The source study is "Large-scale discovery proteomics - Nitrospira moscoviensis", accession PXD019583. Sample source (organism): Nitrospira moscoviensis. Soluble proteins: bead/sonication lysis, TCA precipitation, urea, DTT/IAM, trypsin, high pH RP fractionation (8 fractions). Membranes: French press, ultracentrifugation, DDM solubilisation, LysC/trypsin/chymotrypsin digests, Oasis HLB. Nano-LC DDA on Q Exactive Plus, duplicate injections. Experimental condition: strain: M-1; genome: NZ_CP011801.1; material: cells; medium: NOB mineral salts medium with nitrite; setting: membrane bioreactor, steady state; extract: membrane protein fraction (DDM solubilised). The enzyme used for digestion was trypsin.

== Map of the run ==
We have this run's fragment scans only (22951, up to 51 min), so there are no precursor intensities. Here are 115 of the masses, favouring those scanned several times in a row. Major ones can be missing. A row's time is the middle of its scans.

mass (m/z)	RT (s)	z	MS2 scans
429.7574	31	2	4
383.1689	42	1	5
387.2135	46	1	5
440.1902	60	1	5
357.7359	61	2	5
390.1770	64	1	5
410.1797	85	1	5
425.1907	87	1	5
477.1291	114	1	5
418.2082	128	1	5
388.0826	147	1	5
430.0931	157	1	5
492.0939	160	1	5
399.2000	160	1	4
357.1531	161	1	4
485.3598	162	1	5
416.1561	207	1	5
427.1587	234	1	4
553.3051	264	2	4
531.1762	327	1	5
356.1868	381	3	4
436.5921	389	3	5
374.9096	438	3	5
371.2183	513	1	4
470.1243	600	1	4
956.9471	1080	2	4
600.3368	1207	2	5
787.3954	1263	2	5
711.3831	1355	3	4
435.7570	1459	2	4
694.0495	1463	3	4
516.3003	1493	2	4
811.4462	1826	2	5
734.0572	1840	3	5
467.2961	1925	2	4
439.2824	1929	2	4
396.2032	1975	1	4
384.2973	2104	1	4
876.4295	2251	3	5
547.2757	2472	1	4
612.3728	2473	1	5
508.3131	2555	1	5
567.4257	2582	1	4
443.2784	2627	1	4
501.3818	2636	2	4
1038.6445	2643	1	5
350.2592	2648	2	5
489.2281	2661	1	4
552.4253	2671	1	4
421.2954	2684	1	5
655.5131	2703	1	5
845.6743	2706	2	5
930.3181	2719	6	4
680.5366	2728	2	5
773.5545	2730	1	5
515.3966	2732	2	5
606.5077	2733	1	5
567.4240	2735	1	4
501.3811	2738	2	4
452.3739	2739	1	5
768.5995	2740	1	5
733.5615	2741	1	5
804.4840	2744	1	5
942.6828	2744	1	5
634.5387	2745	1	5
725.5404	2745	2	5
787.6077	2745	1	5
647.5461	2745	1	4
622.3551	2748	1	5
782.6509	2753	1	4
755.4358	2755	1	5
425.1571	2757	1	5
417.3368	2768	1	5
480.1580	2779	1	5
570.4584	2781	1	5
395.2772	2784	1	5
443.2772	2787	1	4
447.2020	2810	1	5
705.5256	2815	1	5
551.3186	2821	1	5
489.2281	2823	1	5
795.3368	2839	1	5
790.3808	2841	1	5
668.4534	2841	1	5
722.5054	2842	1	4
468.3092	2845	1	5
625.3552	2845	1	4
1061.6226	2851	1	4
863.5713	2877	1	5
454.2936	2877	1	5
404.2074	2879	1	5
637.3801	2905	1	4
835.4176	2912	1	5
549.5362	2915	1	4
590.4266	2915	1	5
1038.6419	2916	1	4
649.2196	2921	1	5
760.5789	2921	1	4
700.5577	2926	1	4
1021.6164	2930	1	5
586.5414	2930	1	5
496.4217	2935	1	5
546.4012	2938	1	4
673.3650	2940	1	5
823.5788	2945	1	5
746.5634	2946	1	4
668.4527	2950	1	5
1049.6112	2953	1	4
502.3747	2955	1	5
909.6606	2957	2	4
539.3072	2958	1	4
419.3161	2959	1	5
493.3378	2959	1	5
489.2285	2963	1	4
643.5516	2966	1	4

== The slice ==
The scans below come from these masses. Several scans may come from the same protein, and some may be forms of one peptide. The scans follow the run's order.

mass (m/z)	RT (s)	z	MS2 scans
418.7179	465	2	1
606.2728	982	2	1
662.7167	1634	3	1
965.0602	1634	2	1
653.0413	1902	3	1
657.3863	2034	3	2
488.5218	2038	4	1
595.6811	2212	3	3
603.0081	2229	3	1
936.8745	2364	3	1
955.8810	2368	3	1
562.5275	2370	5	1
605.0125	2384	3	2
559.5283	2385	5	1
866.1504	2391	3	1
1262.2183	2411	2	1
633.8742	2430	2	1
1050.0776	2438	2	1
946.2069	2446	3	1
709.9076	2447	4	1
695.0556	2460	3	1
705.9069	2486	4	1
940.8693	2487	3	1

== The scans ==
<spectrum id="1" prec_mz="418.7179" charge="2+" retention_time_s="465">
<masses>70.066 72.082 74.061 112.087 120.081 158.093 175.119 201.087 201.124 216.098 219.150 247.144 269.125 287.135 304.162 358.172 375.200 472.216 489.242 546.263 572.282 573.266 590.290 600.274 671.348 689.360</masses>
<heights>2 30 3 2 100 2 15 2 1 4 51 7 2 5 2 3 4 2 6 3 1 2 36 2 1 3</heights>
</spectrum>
Call: FVTNAER
Match probability: 99%
Not ruled out: none
From: Chaperonin GroEL (groEL, A0A0K2G9S5)
Peaks accounted for: Imm-V = 72.082; Imm-T = 74.061; Imm-R-17 = 112.087; Imm-F = 120.081; y1-17 = 158.093; y1 = 175.119; AE internal = 201.087; VT internal = 201.124; TN internal = 216.098; a2 = 219.150; b2 = 247.144; y2-17 = 287.135; y2 = 304.162; y3-17 = 358.172; y3 = 375.200; y4-17 = 472.216; y4 = 489.242; y5-18 = 572.282; y5-17 = 573.266; y5 = 590.290; y6-18 = 671.348; y6 = 689.360

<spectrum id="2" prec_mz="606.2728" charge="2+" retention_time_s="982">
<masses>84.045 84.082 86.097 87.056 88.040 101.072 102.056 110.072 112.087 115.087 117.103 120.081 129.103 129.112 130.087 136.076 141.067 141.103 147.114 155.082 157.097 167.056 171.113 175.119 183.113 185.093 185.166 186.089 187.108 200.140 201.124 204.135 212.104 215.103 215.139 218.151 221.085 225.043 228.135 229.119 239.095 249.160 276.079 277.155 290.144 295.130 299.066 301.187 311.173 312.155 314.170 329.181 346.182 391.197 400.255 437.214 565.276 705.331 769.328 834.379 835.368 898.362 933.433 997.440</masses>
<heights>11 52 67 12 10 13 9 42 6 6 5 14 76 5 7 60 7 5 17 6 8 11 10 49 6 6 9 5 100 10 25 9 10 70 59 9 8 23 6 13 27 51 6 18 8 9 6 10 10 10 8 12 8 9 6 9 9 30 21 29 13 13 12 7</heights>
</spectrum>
Call: DVVEGM[Oxidation]QFDR
Match probability: 99%
Not ruled out: none
From: Chaperonin GroEL (groEL, A0A0K2G9S5)
Peaks accounted for: Imm-E-18 = 84.045; a1 = 88.040; Imm-Q = 101.072; Imm-E = 102.056; Imm-R-17 = 112.087; Imm-F = 120.081; Imm-R = 129.112; y1 = 175.119; a2 = 187.108; b2 = 215.103; y2 = 290.144; b3 = 314.170; y3 = 437.214; y4 = 565.276; y6-64 = 705.331; y6 = 769.328; y7 = 898.362; y8 = 997.440

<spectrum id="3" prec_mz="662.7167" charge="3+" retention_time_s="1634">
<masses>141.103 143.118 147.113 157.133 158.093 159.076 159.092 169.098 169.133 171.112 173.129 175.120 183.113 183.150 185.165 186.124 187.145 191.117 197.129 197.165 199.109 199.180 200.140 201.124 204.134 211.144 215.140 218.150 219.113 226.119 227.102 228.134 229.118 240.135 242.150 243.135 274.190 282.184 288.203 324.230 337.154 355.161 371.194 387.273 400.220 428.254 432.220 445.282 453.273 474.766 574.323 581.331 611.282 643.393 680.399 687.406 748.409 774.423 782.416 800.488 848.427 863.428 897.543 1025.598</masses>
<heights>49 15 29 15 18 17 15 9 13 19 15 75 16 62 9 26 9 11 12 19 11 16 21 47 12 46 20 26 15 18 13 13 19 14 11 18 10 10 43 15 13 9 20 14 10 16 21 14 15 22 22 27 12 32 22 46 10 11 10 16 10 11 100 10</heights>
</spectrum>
Call: [Carbamidomethyl]-KISSM[Oxidation]KDLLPILEQVAK
Match probability: 70%
Not ruled out: K[Carbamidomethyl]ISSM[Oxidation]KDLLPILEQVAK (prob. 20%)
These differ only in where the modification sits.
From: Chaperonin GroEL (groEL, A0A0K2G9S5)
Fragments explained for the leading candidate: b2-18^2 = 141.103; y1 = 147.113; b1 = 186.124; y2-18 = 200.140; y2-17 = 201.124; y2 = 218.150; b4-18^2 = 228.134; b2-17 = 282.184; LLP internal = 324.230; LEQ internal = 371.194; y4-17 = 428.254; b7^2 = 432.220; y4 = 445.282; PILE internal = 453.273; y5 = 574.323; PILEQ internal = 581.331; PILEQV internal = 680.399; y6 = 687.406; b6 = 748.409; y7 = 800.488; b7 = 863.428; y8 = 897.543; b9-64 = 1025.598

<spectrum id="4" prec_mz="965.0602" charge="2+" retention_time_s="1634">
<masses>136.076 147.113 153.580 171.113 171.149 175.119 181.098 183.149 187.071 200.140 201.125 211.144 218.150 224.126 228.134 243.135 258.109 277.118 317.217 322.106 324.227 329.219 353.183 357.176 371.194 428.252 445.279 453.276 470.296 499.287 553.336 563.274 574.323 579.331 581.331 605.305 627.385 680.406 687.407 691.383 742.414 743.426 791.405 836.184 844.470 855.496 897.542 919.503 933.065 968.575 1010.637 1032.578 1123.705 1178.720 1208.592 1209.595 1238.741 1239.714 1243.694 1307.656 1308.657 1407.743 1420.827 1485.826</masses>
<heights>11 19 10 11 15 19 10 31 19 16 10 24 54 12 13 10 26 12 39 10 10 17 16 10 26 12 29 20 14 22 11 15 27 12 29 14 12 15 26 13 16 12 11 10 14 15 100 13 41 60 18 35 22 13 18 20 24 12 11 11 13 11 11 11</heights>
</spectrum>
Call: KISSM[Oxidation]KDLLPILEQVAK
Match probability: 99%
Not ruled out: none
From: Chaperonin GroEL (groEL, A0A0K2G9S5)
Peaks accounted for: y1 = 147.113; y2-18 = 200.140; y2-17 = 201.125; y2 = 218.150; y3 = 317.217; SSM[Oxidation] internal = 322.106; LLP internal = 324.227; b3 = 329.219; LEQ-18 internal = 353.183; EQV internal = 357.176; LEQ internal = 371.194; y4-17 = 428.252; y4 = 445.279; KDLL internal = 470.296; b5-64 = 499.287; y5 = 574.323; PILEQ internal = 581.331; b6-64 = 627.385; y6 = 687.407; b6 = 691.383; b7-64 = 742.414; y15^2 = 844.470; b8-64 = 855.496; y8 = 897.542; b8 = 919.503; parent-64^2 = 933.065; b9-64 = 968.575; y9 = 1010.637; b9 = 1032.578; y10 = 1123.705; b11-64 = 1178.720; y11 = 1238.741

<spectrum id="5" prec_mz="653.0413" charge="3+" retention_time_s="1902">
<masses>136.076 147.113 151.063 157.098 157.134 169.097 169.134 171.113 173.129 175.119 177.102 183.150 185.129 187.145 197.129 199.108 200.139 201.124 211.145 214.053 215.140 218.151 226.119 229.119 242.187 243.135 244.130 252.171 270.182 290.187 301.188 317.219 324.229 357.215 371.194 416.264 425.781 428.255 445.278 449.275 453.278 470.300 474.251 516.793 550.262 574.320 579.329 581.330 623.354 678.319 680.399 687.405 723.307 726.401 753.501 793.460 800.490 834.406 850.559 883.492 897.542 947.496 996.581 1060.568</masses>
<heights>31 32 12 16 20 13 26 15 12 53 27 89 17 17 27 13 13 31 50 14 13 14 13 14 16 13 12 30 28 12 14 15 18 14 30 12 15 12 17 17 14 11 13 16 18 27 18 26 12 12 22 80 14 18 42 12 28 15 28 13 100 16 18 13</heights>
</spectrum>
Relative to scan 4, the neutral mass is about 28.00 Da heavier. The peaks in common include that scan's y1, y2, y3, y4, y5, y6 and y8. Shifted by that mass: scan 4's b3 to 357.215, b8 to 947.496, b9 to 1060.568.
Call: [Formyl]-KISSM[Oxidation]KDLLPILEQVAK
Match probability: 85%
Not ruled out: something unlisted (prob. 15%)
From: Chaperonin GroEL (groEL, A0A0K2G9S5)
Peaks accounted for: y1 = 147.113; b1 = 157.098; y2-18 = 200.139; y2-17 = 201.124; y2 = 218.151; a2 = 242.187; b2-18 = 252.171; b2 = 270.182; y3 = 317.219; LLP internal = 324.229; b3 = 357.215; LEQ internal = 371.194; y4-17 = 428.255; y4 = 445.278; y8^2 = 449.275; KDLL internal = 470.300; b8^2 = 474.251; y5 = 574.320; PILEQ internal = 581.330; PILEQV internal = 680.399; y6 = 687.405; y7 = 800.490; b7 = 834.406; b8-64 = 883.492; y8 = 897.542; b8 = 947.496; b9-64 = 996.581; b9 = 1060.568

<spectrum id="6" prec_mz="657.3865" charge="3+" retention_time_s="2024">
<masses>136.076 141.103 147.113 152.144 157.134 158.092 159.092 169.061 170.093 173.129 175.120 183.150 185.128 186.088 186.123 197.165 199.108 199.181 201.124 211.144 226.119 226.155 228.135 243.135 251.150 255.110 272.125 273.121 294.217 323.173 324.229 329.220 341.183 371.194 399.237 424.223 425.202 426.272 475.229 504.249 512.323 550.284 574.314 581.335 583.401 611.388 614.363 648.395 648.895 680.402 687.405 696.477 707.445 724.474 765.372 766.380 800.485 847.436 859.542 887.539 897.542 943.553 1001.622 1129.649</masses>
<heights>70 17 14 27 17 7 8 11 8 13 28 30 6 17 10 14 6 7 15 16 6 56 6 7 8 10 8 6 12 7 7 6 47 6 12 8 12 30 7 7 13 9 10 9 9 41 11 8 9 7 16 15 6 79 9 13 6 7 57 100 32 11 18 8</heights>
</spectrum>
Call: K[Carbamidomethyl]ISSMKDLLPILEQVAK
Match probability: 15%
Not ruled out: [Carbamidomethyl]-KISSMKDLLPILEQVAK (prob. 15%); KISSMK[Carbamidomethyl]DLLPILEQVAK (prob. 5%); something unlisted (prob. 65%)
These differ only in where the modification sits.
From: Chaperonin GroEL (groEL, A0A0K2G9S5), if the peptide is right
Fragments explained for the leading candidate: b2-18^2 = 141.103; y1 = 147.113; y2-17 = 201.124; b4-18^2 = 228.135; b7^2 = 424.223; y6 = 687.405; y7 = 800.485; b7 = 847.436; y8 = 897.542

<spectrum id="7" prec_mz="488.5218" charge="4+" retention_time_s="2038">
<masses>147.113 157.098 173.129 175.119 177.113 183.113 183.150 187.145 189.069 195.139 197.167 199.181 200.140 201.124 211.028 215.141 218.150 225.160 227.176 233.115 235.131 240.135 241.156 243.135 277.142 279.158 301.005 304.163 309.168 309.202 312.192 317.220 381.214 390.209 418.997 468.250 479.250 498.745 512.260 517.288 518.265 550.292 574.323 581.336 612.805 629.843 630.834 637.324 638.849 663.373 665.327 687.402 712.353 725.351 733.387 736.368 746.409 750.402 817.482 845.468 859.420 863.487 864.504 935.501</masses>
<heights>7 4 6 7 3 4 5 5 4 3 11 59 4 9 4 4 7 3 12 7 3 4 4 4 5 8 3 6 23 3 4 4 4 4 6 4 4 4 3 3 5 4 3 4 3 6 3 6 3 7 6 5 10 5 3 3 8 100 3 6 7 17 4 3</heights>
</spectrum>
Call: KISSMKDLLPILEQVAK and a calcium ion in place of two protons (+37.947 Da), position not fixed by the fragments
Match probability: 40%
Not ruled out: something unlisted (prob. 60%)
From: Chaperonin GroEL (groEL, A0A0K2G9S5), if the peptide is right
Peaks accounted for: y1 = 147.113; y2-18 = 200.140; y2-17 = 201.124; y2 = 218.150; b2-17 = 225.160; b3-17 = 312.192; y3 = 317.220; y8^2 = 468.250; y10^2 = 581.336; y11-18^2 = 629.843; y11^2 = 638.849; y6 = 725.351; y8 = 935.501

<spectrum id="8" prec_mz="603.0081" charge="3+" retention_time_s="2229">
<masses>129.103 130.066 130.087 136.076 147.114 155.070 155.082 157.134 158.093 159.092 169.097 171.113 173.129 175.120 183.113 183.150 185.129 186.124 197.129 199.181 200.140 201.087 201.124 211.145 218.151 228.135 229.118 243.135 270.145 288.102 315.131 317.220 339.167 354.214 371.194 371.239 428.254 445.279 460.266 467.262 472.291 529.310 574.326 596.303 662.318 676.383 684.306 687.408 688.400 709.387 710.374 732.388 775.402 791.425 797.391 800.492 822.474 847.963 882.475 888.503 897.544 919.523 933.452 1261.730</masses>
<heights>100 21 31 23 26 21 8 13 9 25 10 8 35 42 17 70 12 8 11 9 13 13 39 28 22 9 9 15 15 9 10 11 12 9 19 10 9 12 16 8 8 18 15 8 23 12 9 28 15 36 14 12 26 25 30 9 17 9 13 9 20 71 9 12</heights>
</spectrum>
Relative to scan 4, the neutral mass is about 122.10 Da lighter. The peaks in common include that scan's y1, y2, y3 and y4.
Call: ISSMKDLLPILEQVAK with a sodium ion in place of a proton (+21.982 Da); the site is not settled
Match probability: 90%
Not ruled out: none
From: Chaperonin GroEL (groEL, A0A0K2G9S5)
Peaks accounted for: y1-18 = 129.103; y1-17 = 130.087; y1 = 147.114; a2 = 173.129; b2-18 = 183.113; y2-18 = 200.140; b2 = 201.124; y2 = 218.151; b3-18 = 270.145; y3 = 317.220; y4-17 = 428.254; y4 = 445.279; y8^2 = 460.266; y5 = 596.303; b6 = 662.318; y6 = 709.387; b7 = 775.402; y7 = 822.474; y8 = 919.523

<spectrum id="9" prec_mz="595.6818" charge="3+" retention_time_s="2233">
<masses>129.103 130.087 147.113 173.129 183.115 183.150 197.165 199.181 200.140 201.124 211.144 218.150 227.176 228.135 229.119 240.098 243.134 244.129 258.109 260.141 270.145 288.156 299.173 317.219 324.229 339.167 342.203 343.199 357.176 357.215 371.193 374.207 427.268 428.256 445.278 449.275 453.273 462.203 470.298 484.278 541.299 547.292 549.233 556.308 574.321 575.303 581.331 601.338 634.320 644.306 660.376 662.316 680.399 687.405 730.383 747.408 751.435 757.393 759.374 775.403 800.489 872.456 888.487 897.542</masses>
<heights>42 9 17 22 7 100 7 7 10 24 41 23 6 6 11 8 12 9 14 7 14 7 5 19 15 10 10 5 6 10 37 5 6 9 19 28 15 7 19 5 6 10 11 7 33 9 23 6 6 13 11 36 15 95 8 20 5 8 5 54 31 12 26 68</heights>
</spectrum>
Relative to scan 8, this peptide measures about 21.98 Da lighter. Recurring here: scan 8's b2, b6, b7, y1, y2, y3 and y4. Moved by the same mass, divided by the ion's charge: scan 8's y5 to 574.321, y6 to 687.405, y7 to 800.489, y8 to 897.542, y8^2 to 449.275.
Call: ISSMKDLLPILEQVAK
Match probability: 99%
Not ruled out: none
From: Chaperonin GroEL (groEL, A0A0K2G9S5)
Peaks accounted for: y1-18 = 129.103; y1-17 = 130.087; y1 = 147.113; a2 = 173.129; b2-18 = 183.115; LP-28 internal = 183.150; LL-28 internal = 199.181; y2-18 = 200.140; b2 = 201.124; LP internal = 211.144; y2 = 218.150; LL internal = 227.176; QV internal = 228.135; DL internal = 229.119; EQ-18 internal = 240.098; LE internal = 243.134; KD internal = 244.129; EQ internal = 258.109; MK internal = 260.141; b3-18 = 270.145; b3 = 288.156; QVA internal = 299.173; y3 = 317.219; LLP internal = 324.229; EQV-18 internal = 339.167; DLL internal = 342.203; EQV internal = 357.176; KDL internal = 357.215; LEQ internal = 371.193; y4-18 = 427.268; y4 = 445.278; y8^2 = 449.275; PILE internal = 453.273; SMKD internal = 462.203; KDLL internal = 470.298; ILEQ internal = 484.278; b10-17^2 = 541.299; b5 = 547.292; y5-18 = 556.308; y5 = 574.321; PILEQ internal = 581.331; a6 = 634.320; b6-18 = 644.306; b6 = 662.316; PILEQV internal = 680.399; y6 = 687.405; a7 = 747.408; b7-18 = 757.393; b7 = 775.403; y7 = 800.489; b8 = 888.487; y8 = 897.542

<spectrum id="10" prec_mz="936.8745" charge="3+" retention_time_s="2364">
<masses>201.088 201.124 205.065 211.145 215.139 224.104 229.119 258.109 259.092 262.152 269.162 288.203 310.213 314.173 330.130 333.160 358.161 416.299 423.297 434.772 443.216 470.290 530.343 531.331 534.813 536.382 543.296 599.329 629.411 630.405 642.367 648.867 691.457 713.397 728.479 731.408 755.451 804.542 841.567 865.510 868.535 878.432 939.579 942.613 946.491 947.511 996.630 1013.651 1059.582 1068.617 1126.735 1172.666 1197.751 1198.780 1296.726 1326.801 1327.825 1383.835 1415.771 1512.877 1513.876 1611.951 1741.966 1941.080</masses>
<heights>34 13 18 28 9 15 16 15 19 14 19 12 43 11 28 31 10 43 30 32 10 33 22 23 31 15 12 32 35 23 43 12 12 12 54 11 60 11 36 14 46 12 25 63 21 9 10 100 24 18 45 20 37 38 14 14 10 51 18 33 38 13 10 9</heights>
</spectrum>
Call: M[Oxidation]GKPLVIIAEEVEGEALATLVVNKLR
Match probability: 99%
Not ruled out: none
From: Chaperonin GroEL (groEL, A0A0K2G9S5)
Peaks accounted for: AE internal = 201.088; EV-28 internal = 201.124; b2 = 205.065; PL internal = 211.145; TL internal = 215.139; EV internal = 229.119; GEA internal = 258.109; EE internal = 259.092; b3-64 = 269.162; y2 = 288.203; PLV internal = 310.213; IAE internal = 314.173; AEE internal = 330.130; b3 = 333.160; EEV internal = 358.161; y3 = 416.299; PLVI internal = 423.297; b8^2 = 434.772; IAEE internal = 443.216; b9^2 = 470.290; y4 = 530.343; b10^2 = 534.813; PLVII internal = 536.382; b5 = 543.296; b11^2 = 599.329; y5 = 629.411; b6 = 642.367; b12^2 = 648.867; b7-64 = 691.457; y6 = 728.479; b7 = 755.451; b8-64 = 804.542; y7 = 841.567; b8 = 868.535; b9 = 939.579; y8 = 942.613; y9-17 = 996.630; y9 = 1013.651; b10 = 1068.617; y10 = 1126.735; b12 = 1296.726; y13 = 1383.835; y14 = 1512.877; y14 isotope = 1513.876; y15 = 1611.951; y18 = 1941.080

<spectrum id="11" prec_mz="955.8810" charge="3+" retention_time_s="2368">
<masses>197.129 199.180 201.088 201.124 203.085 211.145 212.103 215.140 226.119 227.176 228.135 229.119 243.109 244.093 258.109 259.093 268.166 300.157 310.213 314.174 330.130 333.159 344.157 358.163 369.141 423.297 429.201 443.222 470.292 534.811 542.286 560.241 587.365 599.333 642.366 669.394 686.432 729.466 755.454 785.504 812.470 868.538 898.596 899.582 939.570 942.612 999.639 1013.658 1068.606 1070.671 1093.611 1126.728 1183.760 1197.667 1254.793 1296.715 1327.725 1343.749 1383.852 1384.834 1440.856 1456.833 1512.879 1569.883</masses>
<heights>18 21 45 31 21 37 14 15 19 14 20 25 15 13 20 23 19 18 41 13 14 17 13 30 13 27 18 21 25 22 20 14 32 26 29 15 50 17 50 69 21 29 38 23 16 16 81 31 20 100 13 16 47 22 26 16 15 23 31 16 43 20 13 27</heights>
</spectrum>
Against scan 10, this peptide measures about 57.02 Da heavier. Shared peaks include scan 10's b7, b8, b9, b9^2, b10, b10^2, b11^2 and b12. Moved by the same mass: that scan's y4 to 587.365, y5 to 686.432, y6 to 785.504, y7 to 898.596, y8 to 999.639.
Call: M[Oxidation]GKPLVIIAEEVEGEALATLVVNK[Carbamidomethyl]LR
Match probability: 70%
Not ruled out: something unlisted (prob. 30%)
From: Chaperonin GroEL (groEL, A0A0K2G9S5), if the peptide is right
Peaks accounted for: TL-18 internal = 197.129; II-28 internal = 199.180; AE internal = 201.088; EV-28 internal = 201.124; PL internal = 211.145; TL internal = 215.140; II internal = 227.176; EV internal = 229.119; GEA internal = 258.109; EE internal = 259.093; PLV internal = 310.213; IAE internal = 314.174; AEE internal = 330.130; b3 = 333.159; EEV internal = 358.163; PLVI internal = 423.297; AEEV internal = 429.201; b9^2 = 470.292; b10^2 = 534.811; y4 = 587.365; b11^2 = 599.333; b6 = 642.366; y5-17 = 669.394; y5 = 686.432; b7 = 755.454; y6 = 785.504; b8 = 868.538; y7 = 898.596; b9 = 939.570; y8 = 999.639; b10 = 1068.606; y9 = 1070.671; y10 = 1183.760; b11 = 1197.667; y11 = 1254.793; b12 = 1296.715; y12 = 1383.852; y13 = 1440.856; y14 = 1569.883

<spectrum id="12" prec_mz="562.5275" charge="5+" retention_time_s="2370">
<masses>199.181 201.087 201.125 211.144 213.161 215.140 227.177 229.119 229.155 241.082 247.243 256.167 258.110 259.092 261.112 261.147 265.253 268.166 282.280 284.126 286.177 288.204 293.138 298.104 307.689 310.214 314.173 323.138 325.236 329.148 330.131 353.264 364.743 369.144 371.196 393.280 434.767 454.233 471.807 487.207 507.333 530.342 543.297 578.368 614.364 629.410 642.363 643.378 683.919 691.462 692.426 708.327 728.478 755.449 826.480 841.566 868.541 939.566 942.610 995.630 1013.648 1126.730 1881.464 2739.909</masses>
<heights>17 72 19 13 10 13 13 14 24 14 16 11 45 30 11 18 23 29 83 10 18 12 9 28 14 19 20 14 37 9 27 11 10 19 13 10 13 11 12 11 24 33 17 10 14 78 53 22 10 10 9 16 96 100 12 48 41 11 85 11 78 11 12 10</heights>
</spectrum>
The same neutral mass as scan 10, in a different charge state and at about the same time. The peaks in common include that scan's y2, y4, y5, y6, y7, y8, y9 and y10.
Call: M[Oxidation]GKPLVIIAEEVEGEALATLVVNKLR
Match probability: 99%
Not ruled out: none
From: Chaperonin GroEL (groEL, A0A0K2G9S5)
Peaks accounted for: II-28 internal = 199.181; AE internal = 201.087; EV-28 internal = 201.125; PL internal = 211.144; LV internal = 213.161; TL internal = 215.140; II internal = 227.177; EV internal = 229.119; EE-18 internal = 241.082; ALA internal = 256.167; GEA internal = 258.110; EE internal = 259.092; LAT-18 internal = 268.166; LAT internal = 286.177; y2 = 288.204; PLV internal = 310.214; IAE internal = 314.173; AEE internal = 330.131; y6^2 = 364.743; GEAL internal = 371.196; b8^2 = 434.767; y8^2 = 471.807; EEVE internal = 487.207; y9^2 = 507.333; y4 = 530.342; b5 = 543.297; b6-64 = 578.368; y5 = 629.410; b6 = 642.363; y13^2 = 692.426; y6 = 728.478; b7 = 755.449; y7 = 841.566; b8 = 868.541; b9 = 939.566; y8 = 942.610; y9-18 = 995.630; y9 = 1013.648; y10 = 1126.730

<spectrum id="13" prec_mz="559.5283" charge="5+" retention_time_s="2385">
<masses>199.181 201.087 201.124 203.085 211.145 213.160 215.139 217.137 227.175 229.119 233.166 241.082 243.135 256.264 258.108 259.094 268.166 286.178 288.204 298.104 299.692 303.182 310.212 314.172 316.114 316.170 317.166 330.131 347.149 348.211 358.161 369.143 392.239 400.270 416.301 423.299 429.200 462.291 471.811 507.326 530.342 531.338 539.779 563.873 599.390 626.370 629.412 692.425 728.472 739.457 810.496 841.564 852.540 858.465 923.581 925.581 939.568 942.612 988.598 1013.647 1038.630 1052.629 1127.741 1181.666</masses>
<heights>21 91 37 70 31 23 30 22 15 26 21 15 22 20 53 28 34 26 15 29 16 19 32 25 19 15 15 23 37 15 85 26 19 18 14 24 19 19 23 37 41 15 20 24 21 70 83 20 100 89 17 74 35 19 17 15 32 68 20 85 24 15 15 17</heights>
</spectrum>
Call: MGKPLVIIAEEVEGEALATLVVNKLR with an M+1 precursor
Match probability: 99%
Not ruled out: none
From: Chaperonin GroEL (groEL, A0A0K2G9S5)
Peaks accounted for: II-28 internal = 199.181; AE internal = 201.087; EV-28 internal = 201.124; PL internal = 211.145; LV internal = 213.160; TL internal = 215.139; II internal = 227.175; EV internal = 229.119; EE-18 internal = 241.082; GEA internal = 258.108; EE internal = 259.094; LAT-18 internal = 268.166; LAT internal = 286.178; y2 = 288.204; EGE-18 internal = 298.104; PLV internal = 310.212; IAE internal = 314.172; EGE internal = 316.114; b3 = 317.166; AEE internal = 330.131; EEV internal = 358.161; y3 = 416.301; PLVI internal = 423.299; AEEV internal = 429.200; b9^2 = 462.291; y8^2 = 471.811; y9^2 = 507.326; y4 = 530.342; y10^2 = 563.873; y11^2 = 599.390; b6 = 626.370; y5 = 629.412; y13^2 = 692.425; y6 = 728.472; b7 = 739.457; y7 = 841.564; b8 = 852.540; b9 = 923.581; y8-17 = 925.581; y8 = 942.612; y9 = 1013.647; b10 = 1052.629; b11 = 1181.666

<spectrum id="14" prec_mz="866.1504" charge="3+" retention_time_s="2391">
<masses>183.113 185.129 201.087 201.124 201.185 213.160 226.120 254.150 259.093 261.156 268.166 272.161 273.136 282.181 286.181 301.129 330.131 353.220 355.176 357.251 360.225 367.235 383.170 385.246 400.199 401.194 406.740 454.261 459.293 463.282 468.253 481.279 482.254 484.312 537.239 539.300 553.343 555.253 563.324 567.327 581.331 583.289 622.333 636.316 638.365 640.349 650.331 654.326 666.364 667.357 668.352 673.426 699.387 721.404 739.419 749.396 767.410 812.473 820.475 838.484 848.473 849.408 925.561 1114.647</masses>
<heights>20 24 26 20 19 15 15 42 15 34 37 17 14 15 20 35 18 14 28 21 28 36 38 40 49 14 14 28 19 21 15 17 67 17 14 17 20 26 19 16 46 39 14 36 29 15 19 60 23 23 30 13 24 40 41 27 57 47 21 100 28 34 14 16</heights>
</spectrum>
Call: M[Oxidation]GK[Carbamidomethyl]PLVIIAEEVEGEALATLVVNK
Match probability: 20%
Not ruled out: [Carbamidomethyl]-M[Oxidation]GKPLVIIAEEVEGEALATLVVNK (prob. 15%); something unlisted (prob. 65%)
These differ only in where the modification sits.
From: Chaperonin GroEL (groEL, A0A0K2G9S5), if the peptide is right
Fragments explained for the leading candidate: y2 = 261.156; y3 = 360.225; b7^2 = 406.740; y4 = 459.293; b8^2 = 463.282; b10^2 = 563.324; b5-17 = 583.289; y6 = 673.426; b6 = 699.387; b7 = 812.473; b8 = 925.561; y11 = 1114.647

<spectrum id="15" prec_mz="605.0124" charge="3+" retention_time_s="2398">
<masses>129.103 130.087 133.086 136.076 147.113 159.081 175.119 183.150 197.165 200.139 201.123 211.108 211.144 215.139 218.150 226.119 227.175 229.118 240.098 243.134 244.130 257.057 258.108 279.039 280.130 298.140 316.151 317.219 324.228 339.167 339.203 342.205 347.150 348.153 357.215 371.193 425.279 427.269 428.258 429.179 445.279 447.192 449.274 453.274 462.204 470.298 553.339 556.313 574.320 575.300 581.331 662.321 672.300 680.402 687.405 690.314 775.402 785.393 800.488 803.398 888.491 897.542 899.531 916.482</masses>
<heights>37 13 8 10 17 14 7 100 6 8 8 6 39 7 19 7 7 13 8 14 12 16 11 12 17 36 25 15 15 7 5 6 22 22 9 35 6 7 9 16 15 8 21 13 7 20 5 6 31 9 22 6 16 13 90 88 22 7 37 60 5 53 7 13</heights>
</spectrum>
Relative to scan 9, the neutral mass is about 27.99 Da heavier. Recurring here: scan 9's y2, y3, y4, y5, y6, y7, y8 and y8^2. Moved by the same mass: scan 9's b2 to 229.118, b3 to 316.151, b6 to 690.314, b7 to 803.398, b8 to 916.482.
Call: [Formyl]-ISSMKDLLPILEQVAK
Match probability: 90%
Not ruled out: none
From: Chaperonin GroEL (groEL, A0A0K2G9S5)
Peaks accounted for: y1-18 = 129.103; y1-17 = 130.087; y1 = 147.113; LP-28 internal = 183.150; y2-18 = 200.139; a2 = 201.123; b2-18 = 211.108; LP internal = 211.144; LE-28 internal = 215.139; y2 = 218.150; LL internal = 227.175; b2 = 229.118; EQ-18 internal = 240.098; LE internal = 243.134; KD internal = 244.130; EQ internal = 258.108; b3-18 = 298.140; b3 = 316.151; y3 = 317.219; LLP internal = 324.228; DLL internal = 342.205; KDL internal = 357.215; LEQ internal = 371.193; y4-18 = 427.269; b4-18 = 429.179; y4 = 445.279; b4 = 447.192; y8^2 = 449.274; PILE internal = 453.274; SMKD internal = 462.204; KDLL internal = 470.298; y5-18 = 556.313; y5 = 574.320; PILEQ internal = 581.331; a6 = 662.321; b6-18 = 672.300; PILEQV internal = 680.402; y6 = 687.405; b6 = 690.314; a7 = 775.402; b7-18 = 785.393; y7 = 800.488; b7 = 803.398; a8 = 888.491; y8 = 897.542; b8 = 916.482

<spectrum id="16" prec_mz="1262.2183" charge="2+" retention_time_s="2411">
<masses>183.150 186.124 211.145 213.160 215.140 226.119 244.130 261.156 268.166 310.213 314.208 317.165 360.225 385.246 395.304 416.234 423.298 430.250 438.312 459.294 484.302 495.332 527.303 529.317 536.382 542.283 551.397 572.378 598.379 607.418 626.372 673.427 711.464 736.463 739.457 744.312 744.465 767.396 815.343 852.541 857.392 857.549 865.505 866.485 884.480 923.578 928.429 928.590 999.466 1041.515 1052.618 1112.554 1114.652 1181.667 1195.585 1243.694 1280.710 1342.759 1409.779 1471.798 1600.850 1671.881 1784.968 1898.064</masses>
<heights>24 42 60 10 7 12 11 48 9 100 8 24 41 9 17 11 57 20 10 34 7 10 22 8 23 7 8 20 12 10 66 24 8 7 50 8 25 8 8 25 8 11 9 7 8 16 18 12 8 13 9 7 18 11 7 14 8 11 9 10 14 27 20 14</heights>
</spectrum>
Call: MGKPLVIIAEEVEGEALATLVVNK
Match probability: 99%
Not ruled out: none
From: Chaperonin GroEL (groEL, A0A0K2G9S5)
Peaks accounted for: PL-28 internal = 183.150; GK internal = 186.124; PL internal = 211.145; LV internal = 213.160; TL internal = 215.140; y2-17 = 244.130; y2 = 261.156; PLV internal = 310.213; TLV internal = 314.208; b3 = 317.165; y3 = 360.225; ATLV internal = 385.246; PLVI internal = 423.298; KPLV internal = 438.312; y4 = 459.294; b5 = 527.303; PLVII internal = 536.382; y5 = 572.378; a6 = 598.379; PLVIIA internal = 607.418; b6 = 626.372; y6 = 673.427; a7 = 711.464; b7 = 739.457; y7 = 744.465; b8 = 852.541; y8 = 857.549; y17-17^2 = 884.480; b9 = 923.578; y9 = 928.590; b10 = 1052.618; y11 = 1114.652; b11 = 1181.667; y12 = 1243.694; y13 = 1342.759; b13 = 1409.779; y14 = 1471.798; y15 = 1600.850; y16 = 1671.881; y17 = 1784.968; y18 = 1898.064

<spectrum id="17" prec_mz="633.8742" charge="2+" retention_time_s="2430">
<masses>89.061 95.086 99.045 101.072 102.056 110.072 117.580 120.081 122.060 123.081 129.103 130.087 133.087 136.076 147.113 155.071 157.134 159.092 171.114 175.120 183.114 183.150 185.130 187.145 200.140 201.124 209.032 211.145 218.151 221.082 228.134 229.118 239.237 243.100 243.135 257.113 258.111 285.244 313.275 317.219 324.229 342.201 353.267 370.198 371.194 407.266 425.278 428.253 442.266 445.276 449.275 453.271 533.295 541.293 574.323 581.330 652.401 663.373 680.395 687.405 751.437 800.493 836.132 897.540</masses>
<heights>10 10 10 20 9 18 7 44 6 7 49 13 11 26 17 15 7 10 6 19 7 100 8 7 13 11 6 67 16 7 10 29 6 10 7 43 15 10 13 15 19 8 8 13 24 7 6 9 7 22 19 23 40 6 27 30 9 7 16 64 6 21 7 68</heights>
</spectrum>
Against scan 15, the neutral mass is about 546.28 Da lighter. Shared peaks include that scan's y2, y3, y4, y5, y6, y7, y8 and y8^2. Shifted by that mass: scan 15's b7 to 257.113 (b2 here), b8 to 370.198 (b3 here).
Call: [Formyl]-DLLPILEQVAK
Match probability: 85%
Not ruled out: something unlisted (prob. 15%)
From: Chaperonin GroEL (groEL, A0A0K2G9S5)
Peaks accounted for: Imm-Q = 101.072; Imm-E = 102.056; y1-18 = 129.103; y1-17 = 130.087; y1 = 147.113; y2-18 = 200.140; y2-17 = 201.124; y2 = 218.151; a2 = 229.118; b2 = 257.113; y3 = 317.219; LLP internal = 324.229; a3 = 342.201; b3 = 370.198; LEQ internal = 371.194; y4-17 = 428.253; y4 = 445.276; y8^2 = 449.275; PILE internal = 453.271; y5 = 574.323; PILEQ internal = 581.330; PILEQV internal = 680.395; y6 = 687.405; y7 = 800.493; y8 = 897.540

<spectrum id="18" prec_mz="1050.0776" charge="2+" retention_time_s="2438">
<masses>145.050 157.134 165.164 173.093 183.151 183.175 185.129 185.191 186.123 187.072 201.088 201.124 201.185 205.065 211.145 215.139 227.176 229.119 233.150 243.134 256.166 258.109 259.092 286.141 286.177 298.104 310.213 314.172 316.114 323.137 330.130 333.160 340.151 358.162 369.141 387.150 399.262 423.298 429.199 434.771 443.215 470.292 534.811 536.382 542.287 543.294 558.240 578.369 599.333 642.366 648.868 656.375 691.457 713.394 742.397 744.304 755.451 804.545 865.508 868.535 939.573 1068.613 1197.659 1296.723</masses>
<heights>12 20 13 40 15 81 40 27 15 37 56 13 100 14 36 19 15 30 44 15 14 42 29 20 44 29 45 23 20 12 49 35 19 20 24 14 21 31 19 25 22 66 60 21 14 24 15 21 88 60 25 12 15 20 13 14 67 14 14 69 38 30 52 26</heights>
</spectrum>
Relative to scan 12, the neutral mass is about 709.46 Da lighter. The peaks in common include that scan's b5, b6, b7, b8 and b9. Shifted by that mass: that scan's y8 to 233.150 (y2 here).
Call: M[Oxidation]GKPLVIIAEEVEGEALATL
Match probability: 99%
Not ruled out: none
From: Chaperonin GroEL (groEL, A0A0K2G9S5)
Peaks accounted for: IA-28 internal = 157.134; AT internal = 173.093; PL-28 internal = 183.151; IA internal = 185.129; GK internal = 186.123; EG internal = 187.072; AE internal = 201.088; EV-28 internal = 201.124; b2 = 205.065; PL internal = 211.145; y2-18 = 215.139; II internal = 227.176; EV internal = 229.119; y2 = 233.150; ALA internal = 256.166; GEA internal = 258.109; EE internal = 259.092; VEG internal = 286.141; y3-18 = 286.177; EGE-18 internal = 298.104; PLV internal = 310.213; IAE internal = 314.172; EGE internal = 316.114; AEE internal = 330.130; b3 = 333.160; EEV-18 internal = 340.151; EEV internal = 358.162; EGEA internal = 387.150; y4-18 = 399.262; PLVI internal = 423.298; AEEV internal = 429.199; IAEE internal = 443.215; b10^2 = 534.811; PLVII internal = 536.382; b5 = 543.294; b6-64 = 578.369; b11^2 = 599.333; b6 = 642.366; b12^2 = 648.868; b13^2 = 713.394; b7 = 755.451; b8 = 868.535; b9 = 939.573; b10 = 1068.613; b11 = 1197.659; b12 = 1296.723

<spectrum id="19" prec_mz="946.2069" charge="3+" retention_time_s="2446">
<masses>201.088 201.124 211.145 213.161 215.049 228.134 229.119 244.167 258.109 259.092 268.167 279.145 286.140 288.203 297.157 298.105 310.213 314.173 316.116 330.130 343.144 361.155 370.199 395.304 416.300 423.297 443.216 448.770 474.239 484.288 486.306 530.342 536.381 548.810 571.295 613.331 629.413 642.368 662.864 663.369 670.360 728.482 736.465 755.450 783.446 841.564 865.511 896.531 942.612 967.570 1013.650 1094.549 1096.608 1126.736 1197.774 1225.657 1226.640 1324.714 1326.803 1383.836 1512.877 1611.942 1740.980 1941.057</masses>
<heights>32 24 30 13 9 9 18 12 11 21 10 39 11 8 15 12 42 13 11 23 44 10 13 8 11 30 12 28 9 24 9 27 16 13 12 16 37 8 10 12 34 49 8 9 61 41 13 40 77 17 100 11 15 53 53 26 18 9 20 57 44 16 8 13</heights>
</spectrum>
Relative to scan 10, the neutral mass is about 28.00 Da heavier. The peaks in common include scan 10's y7, y8, y9, y10, y13, y14, y15 and y18. Moved by the same mass: scan 10's b3 to 361.155, b5 to 571.295, b6 to 670.360, b7 to 783.446, b8 to 896.531.
Call: [Formyl]-M[Oxidation]GKPLVIIAEEVEGEALATLVVNKLR
Match probability: 85%
Not ruled out: something unlisted (prob. 15%)
From: Chaperonin GroEL (groEL, A0A0K2G9S5)
Peaks accounted for: AE internal = 201.088; EV-28 internal = 201.124; PL internal = 211.145; LV internal = 213.161; b2-18 = 215.049; EV internal = 229.119; GEA internal = 258.109; EE internal = 259.092; VEG internal = 286.140; y2 = 288.203; b3-64 = 297.157; EGE-18 internal = 298.105; PLV internal = 310.213; IAE internal = 314.173; EGE internal = 316.116; AEE internal = 330.130; b3-18 = 343.144; b3 = 361.155; y3 = 416.300; PLVI internal = 423.297; IAEE internal = 443.216; b8^2 = 448.770; b9^2 = 484.288; y4 = 530.342; PLVII internal = 536.381; b10^2 = 548.810; b5 = 571.295; b11^2 = 613.331; y5 = 629.413; a6 = 642.368; b12^2 = 662.864; b12^2 isotope = 663.369; b6 = 670.360; y6 = 728.482; a7 = 755.450; b7 = 783.446; y7 = 841.564; b8 = 896.531; y8 = 942.612; b9 = 967.570; y9 = 1013.650; b10 = 1096.608; y10 = 1126.736; y11 = 1197.774; b11 = 1225.657; b12 = 1324.714; y12 = 1326.803; y13 = 1383.836; y14 = 1512.877; y15 = 1611.942; y16 = 1740.980; y18 = 1941.057

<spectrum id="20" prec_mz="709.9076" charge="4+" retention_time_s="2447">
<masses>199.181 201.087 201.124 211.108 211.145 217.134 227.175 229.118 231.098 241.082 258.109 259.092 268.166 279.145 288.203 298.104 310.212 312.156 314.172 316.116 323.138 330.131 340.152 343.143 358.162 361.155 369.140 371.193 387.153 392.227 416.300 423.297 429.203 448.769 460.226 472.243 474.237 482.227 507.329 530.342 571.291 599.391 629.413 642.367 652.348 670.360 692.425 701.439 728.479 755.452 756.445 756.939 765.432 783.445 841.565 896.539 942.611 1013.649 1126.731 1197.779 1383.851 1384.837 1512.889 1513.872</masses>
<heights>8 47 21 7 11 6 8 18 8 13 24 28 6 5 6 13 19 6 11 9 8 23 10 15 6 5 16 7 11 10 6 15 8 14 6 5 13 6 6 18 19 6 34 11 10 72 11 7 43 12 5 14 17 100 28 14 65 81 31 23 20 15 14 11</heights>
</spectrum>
The same neutral mass as scan 19, at another charge and at about the same time. Recurring here: that scan's y6, y7, y8, y9, y10, y11, y13 and y14.
Call: [Formyl]-M[Oxidation]GKPLVIIAEEVEGEALATLVVNKLR
Match probability: 75%
Not ruled out: M[Oxidation]GK[Formyl]PLVIIAEEVEGEALATLVVNKLR (prob. 10%); something unlisted (prob. 15%)
These differ only in where the modification sits.
From: Chaperonin GroEL (groEL, A0A0K2G9S5)
Fragments explained for the leading candidate: II-28 internal = 199.181; AE internal = 201.087; EV-28 internal = 201.124; EV-18 internal = 211.108; PL internal = 211.145; II internal = 227.175; EV internal = 229.118; EE-28 internal = 231.098; EE-18 internal = 241.082; GEA internal = 258.109; EE internal = 259.092; y2 = 288.203; EGE-18 internal = 298.104; PLV internal = 310.212; IAE internal = 314.172; EGE internal = 316.116; AEE internal = 330.131; EEV-18 internal = 340.152; b3-18 = 343.143; EEV internal = 358.162; b3 = 361.155; GEAL internal = 371.193; EGEA internal = 387.153; b7^2 = 392.227; y3 = 416.300; PLVI internal = 423.297; b8^2 = 448.769; y9^2 = 507.329; y4 = 530.342; b5 = 571.291; y11^2 = 599.391; y5 = 629.413; a6 = 642.367; b6-18 = 652.348; b6 = 670.360; y13^2 = 692.425; y6 = 728.479; a7 = 755.452; y14^2 = 756.939; b7-18 = 765.432; b7 = 783.445; y7 = 841.565; b8 = 896.539; y8 = 942.611; y9 = 1013.649; y10 = 1126.731; y11 = 1197.779; y13 = 1383.851; y14 = 1512.889

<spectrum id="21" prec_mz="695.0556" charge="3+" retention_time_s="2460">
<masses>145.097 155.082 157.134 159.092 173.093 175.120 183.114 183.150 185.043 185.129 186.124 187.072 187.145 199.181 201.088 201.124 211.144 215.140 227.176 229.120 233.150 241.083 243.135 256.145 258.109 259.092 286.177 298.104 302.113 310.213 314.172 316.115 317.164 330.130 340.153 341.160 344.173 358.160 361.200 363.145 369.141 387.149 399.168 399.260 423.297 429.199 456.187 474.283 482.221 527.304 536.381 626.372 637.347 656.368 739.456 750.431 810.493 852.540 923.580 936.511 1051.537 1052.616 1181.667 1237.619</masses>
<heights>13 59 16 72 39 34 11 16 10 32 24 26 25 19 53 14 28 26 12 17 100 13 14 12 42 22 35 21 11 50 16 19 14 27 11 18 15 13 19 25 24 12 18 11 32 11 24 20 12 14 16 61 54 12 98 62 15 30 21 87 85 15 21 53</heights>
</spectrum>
Relative to scan 18, this peptide measures about 16.00 Da lighter. Shared peaks include that scan's y2. Shifted by that mass: scan 18's b3 to 317.164, b5 to 527.304, b6 to 626.372, b7 to 739.456, b8 to 852.540.
Call: MGKPLVIIAEEVEGEALATL
Match probability: 90%
Not ruled out: none
From: Chaperonin GroEL (groEL, A0A0K2G9S5)
Peaks accounted for: y2-18 = 215.140; y2 = 233.150; GEA internal = 258.109; y3-18 = 286.177; EGE-18 internal = 298.104; PLV internal = 310.213; IAE internal = 314.172; EGE internal = 316.115; b3 = 317.164; AEE internal = 330.130; EEV-18 internal = 340.153; EEV internal = 358.160; y4-18 = 399.260; PLVI internal = 423.297; AEEV internal = 429.199; b5 = 527.304; PLVII internal = 536.381; b6 = 626.372; y7-18 = 656.368; b7 = 739.456; b8 = 852.540; b9 = 923.580; b10 = 1052.616; b11 = 1181.667

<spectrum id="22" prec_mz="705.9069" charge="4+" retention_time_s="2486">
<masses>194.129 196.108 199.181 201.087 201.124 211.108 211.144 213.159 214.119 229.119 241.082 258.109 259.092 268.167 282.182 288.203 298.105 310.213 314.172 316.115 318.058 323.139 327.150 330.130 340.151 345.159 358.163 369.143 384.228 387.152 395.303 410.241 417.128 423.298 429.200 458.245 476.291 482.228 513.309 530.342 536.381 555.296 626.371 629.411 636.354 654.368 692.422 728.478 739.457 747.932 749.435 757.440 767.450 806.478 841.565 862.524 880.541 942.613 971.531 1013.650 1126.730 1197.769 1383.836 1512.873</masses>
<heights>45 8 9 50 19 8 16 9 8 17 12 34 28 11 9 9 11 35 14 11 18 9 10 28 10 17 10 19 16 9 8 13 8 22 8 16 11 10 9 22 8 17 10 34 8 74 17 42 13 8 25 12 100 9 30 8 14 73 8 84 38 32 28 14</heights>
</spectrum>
Relative to scan 19, this peptide measures about 16.00 Da lighter. The peaks in common include that scan's y6, y7, y8, y9, y10, y11, y13 and y14. Shifted by that mass: that scan's b3 to 345.159, b5 to 555.296, b6 to 654.368, b7 to 767.450, b8 to 880.541.
Call: [Formyl]-MGKPLVIIAEEVEGEALATLVVNKLR
Match probability: 80%
Not ruled out: something unlisted (prob. 20%)
From: Chaperonin GroEL (groEL, A0A0K2G9S5), if the peptide is right
Peaks accounted for: AE internal = 201.087; EV-28 internal = 201.124; EV-18 internal = 211.108; PL internal = 211.144; LV internal = 213.159; VN internal = 214.119; EV internal = 229.119; EE-18 internal = 241.082; GEA internal = 258.109; EE internal = 259.092; y2 = 288.203; EGE-18 internal = 298.105; PLV internal = 310.213; IAE internal = 314.172; EGE internal = 316.115; b3-18 = 327.150; AEE internal = 330.130; EEV-18 internal = 340.151; b3 = 345.159; EEV internal = 358.163; b7^2 = 384.228; EGEA internal = 387.152; PLVI internal = 423.298; AEEV internal = 429.200; b9^2 = 476.291; y4-17 = 513.309; y4 = 530.342; PLVII internal = 536.381; b5 = 555.296; a6 = 626.371; y5 = 629.411; b6-18 = 636.354; b6 = 654.368; y13^2 = 692.422; y6 = 728.478; a7 = 739.457; y14-18^2 = 747.932; b7-18 = 749.435; b7 = 767.450; y15^2 = 806.478; y7 = 841.565; b8-18 = 862.524; b8 = 880.541; y8 = 942.613; y9 = 1013.650; y10 = 1126.730; y11 = 1197.769; y13 = 1383.836; y14 = 1512.873

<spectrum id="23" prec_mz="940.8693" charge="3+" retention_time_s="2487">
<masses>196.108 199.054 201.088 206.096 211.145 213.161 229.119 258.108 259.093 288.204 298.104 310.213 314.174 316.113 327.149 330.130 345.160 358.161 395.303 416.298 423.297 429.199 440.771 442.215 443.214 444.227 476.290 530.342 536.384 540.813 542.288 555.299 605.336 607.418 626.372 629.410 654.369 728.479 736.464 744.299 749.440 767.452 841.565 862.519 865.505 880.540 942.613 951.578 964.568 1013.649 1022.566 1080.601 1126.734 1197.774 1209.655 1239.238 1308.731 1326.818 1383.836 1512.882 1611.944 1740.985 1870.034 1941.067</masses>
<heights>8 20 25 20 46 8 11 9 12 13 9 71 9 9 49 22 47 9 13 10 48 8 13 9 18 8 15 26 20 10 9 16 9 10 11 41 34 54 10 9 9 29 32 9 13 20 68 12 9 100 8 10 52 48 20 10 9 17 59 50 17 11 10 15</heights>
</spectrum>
Against scan 19, the neutral mass is about 16.01 Da lighter. The peaks in common include scan 19's y10, y11, y12, y13, y14, y15, y16 and y18. Shifted by that mass, divided by the ion's charge: that scan's b8^2 to 440.771, b9 to 951.578, b9^2 to 476.290, b10^2 to 540.813, b11 to 1209.655.
Call: [Formyl]-MGKPLVIIAEEVEGEALATLVVNKLR
Match probability: 90%
Not ruled out: none
From: Chaperonin GroEL (groEL, A0A0K2G9S5)
Peaks accounted for: b2-18 = 199.054; AE internal = 201.088; PL internal = 211.145; LV internal = 213.161; EV internal = 229.119; GEA internal = 258.108; EE internal = 259.093; y2 = 288.204; EGE-18 internal = 298.104; PLV internal = 310.213; IAE internal = 314.174; EGE internal = 316.113; b3-18 = 327.149; AEE internal = 330.130; b3 = 345.160; EEV internal = 358.161; y3 = 416.298; PLVI internal = 423.297; AEEV internal = 429.199; b8^2 = 440.771; b4 = 442.215; IAEE internal = 443.214; b9^2 = 476.290; y4 = 530.342; PLVII internal = 536.384; b10^2 = 540.813; b5 = 555.299; b11^2 = 605.336; PLVIIA internal = 607.418; a6 = 626.372; y5 = 629.410; b6 = 654.369; y6 = 728.479; b7-18 = 749.440; b7 = 767.452; y7 = 841.565; b8-18 = 862.519; b8 = 880.540; y8 = 942.613; b9 = 951.578; y9 = 1013.649; y10 = 1126.734; y11 = 1197.774; b11 = 1209.655; b12 = 1308.731; y12 = 1326.818; y13 = 1383.836; y14 = 1512.882; y15 = 1611.944; y16 = 1740.985; y17 = 1870.034; y18 = 1941.067

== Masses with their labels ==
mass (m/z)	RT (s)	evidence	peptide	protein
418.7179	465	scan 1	FVTNAER	groEL
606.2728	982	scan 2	DVVEGM[Oxidation]QFDR	groEL
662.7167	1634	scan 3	[Carbamidomethyl]-KISSM[Oxidation]KDLLPILEQVAK (site uncertain)	groEL
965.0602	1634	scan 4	KISSM[Oxidation]KDLLPILEQVAK	groEL
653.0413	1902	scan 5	[Formyl]-KISSM[Oxidation]KDLLPILEQVAK	groEL
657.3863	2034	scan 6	K[Carbamidomethyl]ISSMKDLLPILEQVAK (only a guess)	groEL, if the peptide is right
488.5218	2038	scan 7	KISSMKDLLPILEQVAK with a calcium ion in place of two protons (+37.947 Da); the site is not settled (only a guess)	groEL, if the peptide is right
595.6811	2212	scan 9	ISSMKDLLPILEQVAK	groEL
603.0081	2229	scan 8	ISSMKDLLPILEQVAK with a sodium ion in place of a proton (+21.982 Da); the site is not settled	groEL
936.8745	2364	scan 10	M[Oxidation]GKPLVIIAEEVEGEALATLVVNKLR	groEL
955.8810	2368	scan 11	M[Oxidation]GKPLVIIAEEVEGEALATLVVNK[Carbamidomethyl]LR (uncertain)	groEL, if the peptide is right
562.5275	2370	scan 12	M[Oxidation]GKPLVIIAEEVEGEALATLVVNKLR	groEL
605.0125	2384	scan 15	[Formyl]-ISSMKDLLPILEQVAK	groEL
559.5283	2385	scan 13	MGKPLVIIAEEVEGEALATLVVNKLR with an M+1 precursor	groEL
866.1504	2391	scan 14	M[Oxidation]GK[Carbamidomethyl]PLVIIAEEVEGEALATLVVNK (only a guess)	groEL, if the peptide is right
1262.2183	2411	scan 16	MGKPLVIIAEEVEGEALATLVVNK	groEL
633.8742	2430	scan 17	[Formyl]-DLLPILEQVAK	groEL
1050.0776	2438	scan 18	M[Oxidation]GKPLVIIAEEVEGEALATL	groEL
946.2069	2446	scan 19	[Formyl]-M[Oxidation]GKPLVIIAEEVEGEALATLVVNKLR	groEL
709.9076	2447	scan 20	[Formyl]-M[Oxidation]GKPLVIIAEEVEGEALATLVVNKLR (site uncertain)	groEL
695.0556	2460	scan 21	MGKPLVIIAEEVEGEALATL	groEL
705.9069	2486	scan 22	[Formyl]-MGKPLVIIAEEVEGEALATLVVNKLR (uncertain)	groEL, if the peptide is right
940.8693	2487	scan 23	[Formyl]-MGKPLVIIAEEVEGEALATLVVNKLR	groEL

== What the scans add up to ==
- Scans 1, 2, 3, 4, 5, 8, 9, 10, 12, 13, 15, 16, 17, 18, 19, 20, 21 and 23: 8 peptides of Chaperonin GroEL (groEL, A0A0K2G9S5). These scans cover residues 187-196, 203-209 and 225-267 of its 545 residues. Scans 6, 7, 11, 14 and 22 may belong here too.